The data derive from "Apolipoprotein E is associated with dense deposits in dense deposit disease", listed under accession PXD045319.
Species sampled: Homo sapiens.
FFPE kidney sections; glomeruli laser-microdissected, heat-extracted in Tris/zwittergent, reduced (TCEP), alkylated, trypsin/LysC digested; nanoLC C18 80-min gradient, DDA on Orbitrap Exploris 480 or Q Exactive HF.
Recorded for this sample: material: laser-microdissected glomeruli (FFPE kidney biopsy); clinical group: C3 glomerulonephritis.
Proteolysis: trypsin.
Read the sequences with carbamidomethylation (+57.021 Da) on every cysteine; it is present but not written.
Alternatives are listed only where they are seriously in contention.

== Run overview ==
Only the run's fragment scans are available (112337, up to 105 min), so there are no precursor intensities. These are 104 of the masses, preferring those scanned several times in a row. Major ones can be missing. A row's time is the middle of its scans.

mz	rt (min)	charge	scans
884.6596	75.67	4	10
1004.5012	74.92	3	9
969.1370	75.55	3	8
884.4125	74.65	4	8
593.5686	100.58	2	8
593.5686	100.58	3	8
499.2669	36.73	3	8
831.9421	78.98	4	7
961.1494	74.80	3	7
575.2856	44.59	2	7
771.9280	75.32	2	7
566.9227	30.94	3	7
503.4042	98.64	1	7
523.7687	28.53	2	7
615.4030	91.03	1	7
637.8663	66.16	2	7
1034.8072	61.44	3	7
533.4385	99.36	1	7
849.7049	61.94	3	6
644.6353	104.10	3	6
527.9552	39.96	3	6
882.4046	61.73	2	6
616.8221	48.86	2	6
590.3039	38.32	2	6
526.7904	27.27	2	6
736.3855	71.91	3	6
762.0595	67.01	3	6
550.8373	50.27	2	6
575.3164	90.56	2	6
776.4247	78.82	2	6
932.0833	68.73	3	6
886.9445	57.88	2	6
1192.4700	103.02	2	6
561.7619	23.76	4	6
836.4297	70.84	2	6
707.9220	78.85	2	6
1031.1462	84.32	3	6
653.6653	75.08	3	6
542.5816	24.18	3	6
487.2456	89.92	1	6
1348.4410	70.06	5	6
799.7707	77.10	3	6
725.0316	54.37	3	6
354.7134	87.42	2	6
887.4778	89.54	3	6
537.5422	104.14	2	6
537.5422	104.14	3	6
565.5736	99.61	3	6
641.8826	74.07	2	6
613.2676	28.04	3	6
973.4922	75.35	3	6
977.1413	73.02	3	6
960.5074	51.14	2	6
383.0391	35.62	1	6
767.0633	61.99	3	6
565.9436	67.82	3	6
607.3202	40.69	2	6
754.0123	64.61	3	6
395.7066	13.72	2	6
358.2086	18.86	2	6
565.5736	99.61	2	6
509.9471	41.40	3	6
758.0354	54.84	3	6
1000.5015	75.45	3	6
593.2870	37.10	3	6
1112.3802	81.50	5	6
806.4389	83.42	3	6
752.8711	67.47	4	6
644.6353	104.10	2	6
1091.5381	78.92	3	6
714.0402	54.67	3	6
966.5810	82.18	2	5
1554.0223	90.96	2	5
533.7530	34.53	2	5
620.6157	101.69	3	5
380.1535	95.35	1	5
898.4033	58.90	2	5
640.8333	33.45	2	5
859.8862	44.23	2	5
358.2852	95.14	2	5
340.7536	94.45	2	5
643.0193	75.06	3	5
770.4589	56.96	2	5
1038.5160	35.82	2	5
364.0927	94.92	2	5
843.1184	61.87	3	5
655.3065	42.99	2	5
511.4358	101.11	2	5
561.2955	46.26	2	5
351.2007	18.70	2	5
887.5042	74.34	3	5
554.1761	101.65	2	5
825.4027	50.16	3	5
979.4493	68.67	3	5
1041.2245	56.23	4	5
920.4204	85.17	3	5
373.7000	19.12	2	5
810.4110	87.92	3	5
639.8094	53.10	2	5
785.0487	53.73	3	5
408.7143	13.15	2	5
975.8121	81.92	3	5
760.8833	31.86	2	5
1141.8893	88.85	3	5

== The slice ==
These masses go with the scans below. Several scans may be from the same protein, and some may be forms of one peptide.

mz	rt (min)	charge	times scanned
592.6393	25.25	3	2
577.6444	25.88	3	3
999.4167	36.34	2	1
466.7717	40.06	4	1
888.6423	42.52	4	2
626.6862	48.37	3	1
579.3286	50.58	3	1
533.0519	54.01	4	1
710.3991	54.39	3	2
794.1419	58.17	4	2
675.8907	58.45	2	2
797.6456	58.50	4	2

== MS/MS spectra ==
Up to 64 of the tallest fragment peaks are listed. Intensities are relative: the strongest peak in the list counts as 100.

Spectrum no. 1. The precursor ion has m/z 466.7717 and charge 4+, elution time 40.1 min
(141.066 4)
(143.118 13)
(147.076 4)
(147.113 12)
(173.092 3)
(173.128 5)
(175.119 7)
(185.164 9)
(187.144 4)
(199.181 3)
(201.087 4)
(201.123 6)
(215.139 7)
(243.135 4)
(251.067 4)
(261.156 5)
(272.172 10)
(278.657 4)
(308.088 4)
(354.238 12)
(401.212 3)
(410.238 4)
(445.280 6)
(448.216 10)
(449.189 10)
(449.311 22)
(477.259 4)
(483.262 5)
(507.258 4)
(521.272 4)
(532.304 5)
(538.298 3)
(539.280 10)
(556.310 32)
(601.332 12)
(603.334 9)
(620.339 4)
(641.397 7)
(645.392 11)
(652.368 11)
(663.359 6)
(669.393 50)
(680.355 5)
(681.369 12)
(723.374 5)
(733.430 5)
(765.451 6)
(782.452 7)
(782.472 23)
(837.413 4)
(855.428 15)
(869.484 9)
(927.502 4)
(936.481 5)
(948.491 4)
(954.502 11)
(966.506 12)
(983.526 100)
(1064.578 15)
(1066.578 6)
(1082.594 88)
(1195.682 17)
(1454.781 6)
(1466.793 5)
Likeliest peptide: KGLEQLLVGGSHLK[Methyl]ENK (fair) or KGLEQLLVGGSHLKE[Methyl]NK (speculative)
Explained peaks, assuming the first: y9 983.526, y10 1082.594, b6 669.393, b5 556.310, b7 782.472, y11 1195.682, y10-H2O 1064.578, b12-H2O 2+ 601.332, y1 147.113, y9-NH3 966.506, b6-NH3 652.368, y5 645.392, b5-NH3 539.280, y7 869.484, y6 782.452, int. LE-CO 215.139, a6 641.397, b7-NH3 765.451, y9-H2O 2+ 483.262, y4 532.304, y2 261.156, b4-H2O 410.238, b5 2+ 278.657, int. LE 243.135, b5-H2O 538.298

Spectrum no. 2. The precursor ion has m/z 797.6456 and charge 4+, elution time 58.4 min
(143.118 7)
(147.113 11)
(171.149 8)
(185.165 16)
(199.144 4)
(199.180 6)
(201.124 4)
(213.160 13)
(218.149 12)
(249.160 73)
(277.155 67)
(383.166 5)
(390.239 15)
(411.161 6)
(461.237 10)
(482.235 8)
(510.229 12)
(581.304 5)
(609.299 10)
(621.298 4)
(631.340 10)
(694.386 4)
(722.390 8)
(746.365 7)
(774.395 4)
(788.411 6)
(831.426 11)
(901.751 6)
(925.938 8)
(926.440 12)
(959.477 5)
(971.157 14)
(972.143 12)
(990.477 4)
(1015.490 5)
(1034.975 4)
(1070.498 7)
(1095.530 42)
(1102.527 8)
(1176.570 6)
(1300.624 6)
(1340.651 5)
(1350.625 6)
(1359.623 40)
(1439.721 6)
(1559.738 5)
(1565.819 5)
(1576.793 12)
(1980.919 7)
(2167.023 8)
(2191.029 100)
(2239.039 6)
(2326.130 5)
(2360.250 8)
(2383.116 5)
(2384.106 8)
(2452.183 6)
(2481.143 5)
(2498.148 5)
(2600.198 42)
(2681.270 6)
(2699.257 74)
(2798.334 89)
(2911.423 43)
Likeliest peptide: YLIVVTDGHPLEGYK[Methyl]EPCGGLEDAVNEAK (fair) or YLIVVTDGHPLEGYKE[Methyl]PCGGLEDAVNEAK (speculative)
Explained peaks, assuming the first: y26 2798.334, y25 2699.257, a2 249.160, b2 277.155, y27 2911.423, y20 2+ 1095.530, y24 2600.198, y13 1359.623, int. IV-CO 185.165, b3 390.239, y27 3+ 971.157, int. IV 213.160, y17 2+ M+1 926.440, y2 218.149, y1 147.113, y6 631.340, y4 461.237, y22 2384.106, int. VV-CO 171.149, y11 1102.527, y17 2+ 925.938, y7 746.365, int. TDGH 411.161, y25-H2O 2681.270, y23-H2O 2481.143, y2-NH3 201.124, int. VV 199.144

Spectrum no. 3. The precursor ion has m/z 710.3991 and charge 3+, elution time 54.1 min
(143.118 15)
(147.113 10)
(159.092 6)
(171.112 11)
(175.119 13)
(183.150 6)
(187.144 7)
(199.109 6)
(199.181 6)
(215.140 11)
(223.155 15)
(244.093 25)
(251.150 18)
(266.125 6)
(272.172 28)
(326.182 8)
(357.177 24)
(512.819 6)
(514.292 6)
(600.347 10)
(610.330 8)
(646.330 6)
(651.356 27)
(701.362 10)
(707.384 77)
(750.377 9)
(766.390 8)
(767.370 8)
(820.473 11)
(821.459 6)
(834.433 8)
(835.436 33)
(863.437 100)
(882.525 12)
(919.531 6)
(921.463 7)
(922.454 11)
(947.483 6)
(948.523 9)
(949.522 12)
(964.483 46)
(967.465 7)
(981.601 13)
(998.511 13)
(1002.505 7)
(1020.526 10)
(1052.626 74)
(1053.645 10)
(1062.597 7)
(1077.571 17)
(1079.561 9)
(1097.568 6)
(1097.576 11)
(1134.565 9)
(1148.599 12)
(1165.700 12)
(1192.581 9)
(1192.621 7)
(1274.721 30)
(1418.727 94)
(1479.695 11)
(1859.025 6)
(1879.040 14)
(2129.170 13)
Likeliest peptide: HLGVK[Methyl]VFSVAITPDHLEPR (fair)
Explained peaks: y7 863.437, b10 1052.626, y8 964.483, y2 272.172, y5 651.356, b2 251.150, y9 1077.571, int. LG-CO 143.118, a2 223.155, y17 1879.040, b9 981.601, y1 175.119, b11 1165.700, y10 1148.599, b8 882.525, int. IT 215.140, int. LG 171.112, y5 2+ 326.182, y6 766.390, int. IT-CO 187.144, y4 514.292, int. TP 199.109

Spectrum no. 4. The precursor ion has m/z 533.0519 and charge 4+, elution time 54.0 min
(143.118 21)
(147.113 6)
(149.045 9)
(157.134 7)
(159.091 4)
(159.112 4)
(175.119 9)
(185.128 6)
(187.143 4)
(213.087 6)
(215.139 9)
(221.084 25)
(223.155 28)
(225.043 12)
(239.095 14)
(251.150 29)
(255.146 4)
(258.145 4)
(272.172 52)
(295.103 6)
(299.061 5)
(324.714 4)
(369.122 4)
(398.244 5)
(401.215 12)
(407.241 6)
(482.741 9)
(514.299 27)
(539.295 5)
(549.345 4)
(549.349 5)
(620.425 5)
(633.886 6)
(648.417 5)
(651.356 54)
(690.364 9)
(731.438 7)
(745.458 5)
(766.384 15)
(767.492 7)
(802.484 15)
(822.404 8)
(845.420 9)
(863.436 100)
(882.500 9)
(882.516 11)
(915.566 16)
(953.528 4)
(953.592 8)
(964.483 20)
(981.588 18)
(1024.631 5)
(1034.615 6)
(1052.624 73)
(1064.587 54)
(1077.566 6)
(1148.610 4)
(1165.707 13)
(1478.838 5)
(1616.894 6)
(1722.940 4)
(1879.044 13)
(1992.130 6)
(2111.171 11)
Likeliest peptide: HLGVK[Methyl]VFSVAITPDHLEPR (good)
Explained peaks: y7 863.436, b10 1052.624, y5 651.356, y2 272.172, b2 251.150, a2 223.155, y4 514.299, y8 964.483, b9 981.588, y6 766.384, b11 1165.707, y17 1879.044, y3 401.215, b8 882.516, y8 2+ 482.741, y1 175.119, int. IT 215.139, y7-H2O 845.420, a9 953.592, int. AI-CO 157.134, b4 407.241, y9 1077.566, b12 2+ 633.886, b10-H2O 1034.615, int. AI 185.128, y18 1992.130, int. PD 213.087, b14 1478.838, b7 2+ 398.244, b5 549.349, b6 648.417, a10 1024.631, a6 620.425, int. IT-CO 187.143, y10 1148.610, int. SVA 258.145, b6 2+ 324.714, y2-NH3 255.146, y15 1722.940

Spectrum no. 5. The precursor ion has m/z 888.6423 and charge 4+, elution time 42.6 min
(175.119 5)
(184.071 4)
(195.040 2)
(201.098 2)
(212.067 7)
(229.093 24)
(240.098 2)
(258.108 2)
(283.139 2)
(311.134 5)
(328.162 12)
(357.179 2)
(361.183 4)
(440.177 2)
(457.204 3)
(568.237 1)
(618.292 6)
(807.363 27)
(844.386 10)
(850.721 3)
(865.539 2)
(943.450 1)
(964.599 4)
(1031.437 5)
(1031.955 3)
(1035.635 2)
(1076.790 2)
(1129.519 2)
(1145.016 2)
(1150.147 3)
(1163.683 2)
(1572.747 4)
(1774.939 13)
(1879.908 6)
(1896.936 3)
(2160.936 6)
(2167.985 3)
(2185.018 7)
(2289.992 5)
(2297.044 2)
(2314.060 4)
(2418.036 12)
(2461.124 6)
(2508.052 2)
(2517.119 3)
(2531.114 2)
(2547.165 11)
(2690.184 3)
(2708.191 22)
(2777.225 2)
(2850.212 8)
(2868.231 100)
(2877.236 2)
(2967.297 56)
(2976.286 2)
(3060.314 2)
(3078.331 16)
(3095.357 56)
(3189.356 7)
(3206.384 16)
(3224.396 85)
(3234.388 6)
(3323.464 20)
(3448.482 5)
Likeliest peptide: NNVEQVCCSFECQPARGPP[Oxidation]GLRGDP[Oxidation]GFEGER (speculative)
Explained peaks: y25 2868.231, y28 3224.396, y26 2967.297, y27 3095.357, y7 807.363, b2 229.093, y24 2708.191, y29 3323.464, y28-H2O 3206.384, y27-NH3 3078.331, b3 328.162, y25-H2O 2850.212, y20 2185.018, b2-NH3 212.067, y22 2461.124, y18-NH3 1879.908, b3-NH3 311.134, y1 175.119, y21 2314.060, y15 1572.747, y3 361.183, y24-H2O 2690.184, y18 1896.936, y20-NH3 2167.985, b4 457.204, b4-NH3 440.177, y21-NH3 2297.044, a2 201.098, int. VEQ 357.179, y23-NH3 2531.114, int. EQ 258.108, int. EQ-H2O 240.098, b5-NH3 568.237

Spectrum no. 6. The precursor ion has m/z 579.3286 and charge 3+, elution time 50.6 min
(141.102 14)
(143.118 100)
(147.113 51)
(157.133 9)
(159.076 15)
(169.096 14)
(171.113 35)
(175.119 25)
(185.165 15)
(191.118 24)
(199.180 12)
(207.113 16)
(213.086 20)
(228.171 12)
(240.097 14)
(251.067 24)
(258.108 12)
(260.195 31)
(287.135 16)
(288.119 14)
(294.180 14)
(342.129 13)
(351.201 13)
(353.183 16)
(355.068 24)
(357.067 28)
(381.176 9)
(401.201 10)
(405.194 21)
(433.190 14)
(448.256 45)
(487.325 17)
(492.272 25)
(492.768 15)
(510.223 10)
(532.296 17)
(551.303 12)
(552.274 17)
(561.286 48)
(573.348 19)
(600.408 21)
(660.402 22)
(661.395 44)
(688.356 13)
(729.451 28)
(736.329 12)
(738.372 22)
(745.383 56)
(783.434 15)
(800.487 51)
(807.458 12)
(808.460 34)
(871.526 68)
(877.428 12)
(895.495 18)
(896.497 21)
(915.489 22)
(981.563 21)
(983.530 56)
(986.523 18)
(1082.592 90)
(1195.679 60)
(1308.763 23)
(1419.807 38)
Likeliest peptide: GLEQLLVGGSHLK[Methyl]ENK (speculative) or GLEQLLVGGSHLKENK[Methyl] (speculative)
Explained peaks, assuming the first: a2 143.118, y10 1082.592, y11 1195.679, y9 983.530, y1 147.113, y13-NH3 1419.807, b2 171.113, y9 2+ 492.272, y12 1308.763, y14 2+ 783.434

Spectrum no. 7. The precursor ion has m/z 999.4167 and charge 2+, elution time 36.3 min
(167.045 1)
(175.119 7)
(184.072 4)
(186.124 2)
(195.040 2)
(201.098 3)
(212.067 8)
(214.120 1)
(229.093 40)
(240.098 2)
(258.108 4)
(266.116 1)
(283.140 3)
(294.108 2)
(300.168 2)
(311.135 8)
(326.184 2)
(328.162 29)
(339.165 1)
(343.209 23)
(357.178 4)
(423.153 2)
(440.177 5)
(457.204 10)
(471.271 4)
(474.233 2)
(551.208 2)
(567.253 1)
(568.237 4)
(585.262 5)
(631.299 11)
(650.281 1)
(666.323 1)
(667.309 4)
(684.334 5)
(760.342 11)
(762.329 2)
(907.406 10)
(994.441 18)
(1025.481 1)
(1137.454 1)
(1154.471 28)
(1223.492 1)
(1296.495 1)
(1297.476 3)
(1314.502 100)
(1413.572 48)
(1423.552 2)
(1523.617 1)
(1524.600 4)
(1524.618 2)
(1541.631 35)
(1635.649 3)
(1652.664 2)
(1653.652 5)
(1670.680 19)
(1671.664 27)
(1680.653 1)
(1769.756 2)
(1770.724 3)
Likeliest peptide: NNVEQVCCSFECQPAR (firm)
Explained peaks: y10 1314.502, y11 1413.572, b2 229.093, y12 1541.631, b3 328.162, y9 1154.471, y3 343.209, y13 1670.680, y8 994.441, y6 760.342, y5 631.299, y7 907.406, b4 457.204, b2-NH3 212.067, b3-NH3 311.135, y1 175.119, b4-NH3 440.177, y13-NH3 1653.652, b6 684.334, b5 585.262, int. VEQ 357.178, b5-NH3 568.237, b6-NH3 667.309, y12-NH3 1524.600, y4 471.271, int. EQ 258.108, y10-NH3 1297.476, a2 201.098, y14 1769.756, a3 300.168, int. EQ-H2O 240.098, y12-H2O M+1 1524.618, y3-NH3 326.184, int. NV-CO 186.124, y13-H2O 1652.664, b5-H2O 567.253, y10-H2O 1296.495, int. NV 214.120, b6-H2O 666.323, int. VEQ-H2O 339.165, y12-H2O 1523.617, y9-NH3 1137.454

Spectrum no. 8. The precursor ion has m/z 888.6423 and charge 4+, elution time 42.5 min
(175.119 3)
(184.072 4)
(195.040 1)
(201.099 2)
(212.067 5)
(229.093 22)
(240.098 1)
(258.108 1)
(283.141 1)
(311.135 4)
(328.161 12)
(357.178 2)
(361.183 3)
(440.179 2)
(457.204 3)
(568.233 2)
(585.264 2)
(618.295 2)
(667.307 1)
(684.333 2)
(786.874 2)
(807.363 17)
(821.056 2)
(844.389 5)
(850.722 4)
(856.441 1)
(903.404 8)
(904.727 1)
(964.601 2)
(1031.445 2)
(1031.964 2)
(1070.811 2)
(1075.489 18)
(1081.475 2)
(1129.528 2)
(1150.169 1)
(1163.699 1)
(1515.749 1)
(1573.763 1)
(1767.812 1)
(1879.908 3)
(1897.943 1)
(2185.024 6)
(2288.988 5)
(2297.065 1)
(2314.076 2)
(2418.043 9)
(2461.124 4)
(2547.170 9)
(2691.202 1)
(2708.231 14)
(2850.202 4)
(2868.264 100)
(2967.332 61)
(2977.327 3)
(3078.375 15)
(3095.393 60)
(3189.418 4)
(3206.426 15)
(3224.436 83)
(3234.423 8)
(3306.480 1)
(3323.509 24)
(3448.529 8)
Likeliest peptide: NNVEQVCCSFECQPARGPP[Oxidation]GLRGDP[Oxidation]GFEGER (speculative)
Explained peaks: y25 2868.264, y28 3224.436, y26 2967.332, y27 3095.393, y29 3323.509, b2 229.093, y28 3+ 1075.489, y7 807.363, y27-NH3 3078.375, y28-H2O 3206.426, y24 2708.231, b3 328.161, y24 3+ 903.404, y20 2185.024, b2-NH3 212.067, b3-NH3 311.135, y22 2461.124, y25-H2O 2850.202, y1 175.119, y18-NH3 1879.908, b4 457.204, y3 361.183, b4-NH3 440.179, y21 2314.076, y22 3+ 821.056, int. VEQ 357.178, a2 201.099, b5 585.264, b5-NH3 568.233, b6 684.333, y15 2+ 786.874, b6-NH3 667.307, y29-NH3 3306.480, int. EQ-H2O 240.098, y21-NH3 2297.065, int. EQ 258.108, y24-NH3 2691.202

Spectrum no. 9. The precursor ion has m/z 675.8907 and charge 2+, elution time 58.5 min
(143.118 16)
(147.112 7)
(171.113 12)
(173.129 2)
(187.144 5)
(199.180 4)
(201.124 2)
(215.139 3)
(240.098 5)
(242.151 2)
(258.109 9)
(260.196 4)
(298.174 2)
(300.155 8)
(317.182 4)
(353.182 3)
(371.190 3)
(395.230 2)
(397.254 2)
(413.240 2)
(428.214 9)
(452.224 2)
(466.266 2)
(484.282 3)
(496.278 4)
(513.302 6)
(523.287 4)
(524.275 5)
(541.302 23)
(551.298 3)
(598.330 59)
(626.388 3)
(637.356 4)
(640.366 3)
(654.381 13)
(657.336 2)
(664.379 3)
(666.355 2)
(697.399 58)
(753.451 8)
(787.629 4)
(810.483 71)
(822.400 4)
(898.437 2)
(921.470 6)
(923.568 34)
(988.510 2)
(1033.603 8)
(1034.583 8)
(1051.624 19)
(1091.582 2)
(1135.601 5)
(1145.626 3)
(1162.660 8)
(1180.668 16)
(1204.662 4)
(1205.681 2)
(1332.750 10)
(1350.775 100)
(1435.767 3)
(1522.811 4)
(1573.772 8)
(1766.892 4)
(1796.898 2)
Likeliest peptide: GLEQLLVGGSHLK (firm)
Explained peaks: precursor 1350.775, y6 598.330, y7 697.399, y9 923.568, b5 541.302, y10 1051.624, y11 1180.668, a2 143.118, b6 654.381, b2 171.113, int. EQ 258.109, b4 428.214, b3 300.155, b7 753.451, y11-H2O 1162.660, y1 147.112, a5 513.302, int. EQ-H2O 240.098, b5-NH3 524.275, b12 1204.662, b6-NH3 637.356, b5-H2O 523.287, y2 260.196, a6 626.388, int. LEQ 371.190, y4 484.282, int. LEQ-H2O 353.182, y3 397.254, int. QL 242.151, b11 1091.582

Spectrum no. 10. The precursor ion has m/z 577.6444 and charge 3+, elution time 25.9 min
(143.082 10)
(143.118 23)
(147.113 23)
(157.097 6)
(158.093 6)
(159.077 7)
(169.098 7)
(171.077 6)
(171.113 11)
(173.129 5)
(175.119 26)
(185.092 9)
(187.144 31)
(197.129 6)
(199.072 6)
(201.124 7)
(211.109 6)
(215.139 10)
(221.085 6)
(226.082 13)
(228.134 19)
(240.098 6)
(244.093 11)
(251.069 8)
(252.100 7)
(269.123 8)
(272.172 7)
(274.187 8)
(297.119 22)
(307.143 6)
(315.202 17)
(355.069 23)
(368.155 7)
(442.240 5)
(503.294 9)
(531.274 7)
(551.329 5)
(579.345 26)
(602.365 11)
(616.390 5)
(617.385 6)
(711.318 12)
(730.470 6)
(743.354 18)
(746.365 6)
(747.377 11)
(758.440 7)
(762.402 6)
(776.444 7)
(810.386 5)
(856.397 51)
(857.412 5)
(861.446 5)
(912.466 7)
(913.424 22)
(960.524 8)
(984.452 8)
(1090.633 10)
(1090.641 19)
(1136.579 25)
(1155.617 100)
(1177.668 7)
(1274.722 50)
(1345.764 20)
Likeliest peptide: ENAAAPSPVRAPAPSPAK (good)
Explained peaks: y13 1274.722, y1 147.113, b3-H2O 297.119, y14 1345.764, y3 315.202, b2-H2O 226.082, b2 244.093, y11 1090.633, y2-NH3 201.124, y12 1177.668, b4-H2O 368.155

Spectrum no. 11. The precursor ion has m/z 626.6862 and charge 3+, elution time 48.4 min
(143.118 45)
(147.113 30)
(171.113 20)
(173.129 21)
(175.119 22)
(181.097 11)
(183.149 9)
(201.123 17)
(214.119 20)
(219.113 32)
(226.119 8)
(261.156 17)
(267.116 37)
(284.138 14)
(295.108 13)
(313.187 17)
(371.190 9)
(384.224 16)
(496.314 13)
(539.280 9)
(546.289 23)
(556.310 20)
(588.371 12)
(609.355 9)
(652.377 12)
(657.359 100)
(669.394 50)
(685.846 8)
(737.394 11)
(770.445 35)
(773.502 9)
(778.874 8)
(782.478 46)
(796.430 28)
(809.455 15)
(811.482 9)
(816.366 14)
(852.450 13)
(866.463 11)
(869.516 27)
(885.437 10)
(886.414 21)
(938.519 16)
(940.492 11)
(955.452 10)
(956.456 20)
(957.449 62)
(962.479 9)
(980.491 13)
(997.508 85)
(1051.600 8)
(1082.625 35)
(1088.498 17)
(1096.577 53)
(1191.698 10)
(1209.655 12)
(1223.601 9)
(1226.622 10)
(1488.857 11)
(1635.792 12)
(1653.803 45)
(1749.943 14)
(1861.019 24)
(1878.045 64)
Likeliest peptide: KGLEQLLVGGSHLK[Formyl]ENK (good)
Explained peaks: y9 997.508, precursor 1878.045, y10 1096.577, b6 669.394, b7 782.478, b11 1082.625, y1 147.113, y6 796.430, y4 546.289, int. VGG 214.119, b5 556.310, y2 261.156, b15 2+ 809.455, y16 1749.943, y9-NH3 980.491, y11 1209.655, b14 1488.857, y8 940.492, b5-NH3 539.280, int. LEQ 371.190

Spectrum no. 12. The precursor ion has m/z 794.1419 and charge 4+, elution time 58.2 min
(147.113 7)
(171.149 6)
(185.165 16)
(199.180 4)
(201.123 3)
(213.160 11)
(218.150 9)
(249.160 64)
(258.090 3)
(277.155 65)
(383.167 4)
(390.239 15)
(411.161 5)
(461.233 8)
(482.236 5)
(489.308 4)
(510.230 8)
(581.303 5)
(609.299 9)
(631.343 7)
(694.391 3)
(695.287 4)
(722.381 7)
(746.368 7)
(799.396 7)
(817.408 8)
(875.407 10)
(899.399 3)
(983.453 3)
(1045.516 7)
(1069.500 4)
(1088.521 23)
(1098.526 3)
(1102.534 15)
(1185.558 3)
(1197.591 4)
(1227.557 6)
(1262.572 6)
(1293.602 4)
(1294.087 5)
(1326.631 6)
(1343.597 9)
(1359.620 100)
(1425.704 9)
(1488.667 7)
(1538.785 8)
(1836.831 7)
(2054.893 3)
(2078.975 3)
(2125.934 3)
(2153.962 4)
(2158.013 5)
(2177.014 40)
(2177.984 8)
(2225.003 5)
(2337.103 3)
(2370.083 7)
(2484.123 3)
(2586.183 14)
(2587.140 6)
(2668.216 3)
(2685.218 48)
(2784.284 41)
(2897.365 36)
Likeliest peptide: YLIVVTDGHPLEGYKEPCGGLEDAVNEAK (firm)
Explained peaks: y13 1359.620, b2 277.155, a2 249.160, y25 2685.218, y26 2784.284, y27 2897.365, y20 2+ 1088.521, int. IV-CO 185.165, y11 1102.534, b3 390.239, y24 2586.183, int. IV 213.160, y8 875.407, y2 218.150, y4 461.233, y7 746.368, y10 1045.516, y17 1836.831, y14 1488.667, y22 2370.083, y6 631.343, y1 147.113, y12 1262.572, y20-H2O 2158.013, int. TDGH 411.161, y24 2+ 1293.602, b4 489.308, y18 2+ 983.453, y19 2078.975, y2-NH3 201.123, int. PC 258.090, y22 2+ 1185.558, y25-NH3 2668.216

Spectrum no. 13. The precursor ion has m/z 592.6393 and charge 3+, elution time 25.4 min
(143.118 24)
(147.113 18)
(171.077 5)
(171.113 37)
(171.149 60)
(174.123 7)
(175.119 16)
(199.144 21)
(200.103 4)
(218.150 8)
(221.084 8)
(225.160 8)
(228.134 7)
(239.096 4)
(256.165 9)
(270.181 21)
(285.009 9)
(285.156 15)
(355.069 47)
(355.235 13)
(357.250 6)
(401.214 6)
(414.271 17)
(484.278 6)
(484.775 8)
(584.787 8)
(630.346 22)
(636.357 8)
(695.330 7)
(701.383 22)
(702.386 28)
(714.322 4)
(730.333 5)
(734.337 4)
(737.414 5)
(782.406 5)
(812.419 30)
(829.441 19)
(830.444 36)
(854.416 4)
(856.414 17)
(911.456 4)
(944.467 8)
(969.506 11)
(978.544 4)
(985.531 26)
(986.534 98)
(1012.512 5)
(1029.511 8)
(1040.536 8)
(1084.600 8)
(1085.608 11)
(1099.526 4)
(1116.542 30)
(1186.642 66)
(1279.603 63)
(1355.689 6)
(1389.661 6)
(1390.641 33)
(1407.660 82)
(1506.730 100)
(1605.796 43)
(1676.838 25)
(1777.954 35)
Likeliest peptide: VAVVQYSGTGQQ[Deamidated]RPER (tentative) or VAVVQYSGTGQ[Deamidated]QRPER (tentative)
Explained peaks, assuming the first: y13 1506.730, y12 1407.660, y11 1279.603, y14 1605.796, b2 171.113, y12-NH3 1390.641, y10 1116.542, y15 1676.838, a2 143.118, b3 270.181, y1 175.119, y9 1029.511, y12-H2O 2+ 695.330, y12-H2O 1389.661, y3 401.214, y7-NH3 854.416

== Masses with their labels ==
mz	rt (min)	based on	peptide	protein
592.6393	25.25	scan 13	VAVVQYSGTGQQ[Deamidated]RPER (site uncertain)	COL6A1
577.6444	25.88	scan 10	ENAAAPSPVRAPAPSPAK	PALM
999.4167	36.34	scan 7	NNVEQVCCSFECQPAR	COL6A1
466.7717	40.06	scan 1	KGLEQLLVGGSHLK[Methyl]ENK (site uncertain)	COL6A1
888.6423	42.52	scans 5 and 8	NNVEQVCCSFECQPARGPP[Oxidation]GLRGDP[Oxidation]GFEGER (only a guess)	COL6A1, if the peptide is right
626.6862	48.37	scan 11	KGLEQLLVGGSHLK[Formyl]ENK	COL6A1
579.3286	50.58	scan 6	GLEQLLVGGSHLK[Methyl]ENK (only a guess)	COL6A1, if the peptide is right
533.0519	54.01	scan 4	HLGVK[Methyl]VFSVAITPDHLEPR	COL6A1
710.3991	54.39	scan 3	HLGVK[Methyl]VFSVAITPDHLEPR (uncertain)	COL6A1, if the peptide is right
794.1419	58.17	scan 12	YLIVVTDGHPLEGYKEPCGGLEDAVNEAK	COL6A1
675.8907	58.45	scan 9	GLEQLLVGGSHLK	COL6A1
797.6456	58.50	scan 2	YLIVVTDGHPLEGYK[Methyl]EPCGGLEDAVNEAK (site uncertain)	COL6A1

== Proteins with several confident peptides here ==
- Scans 1, 2, 4, 7, 9, 11, 12 and 13: 6 peptides of Collagen alpha-1(VI) chain (COL6A1, P12109). These scans cover residues 135-199, 241-256 and 873-888 of its 1028 residues. Scans 3, 5, 6 and 8 may belong here too.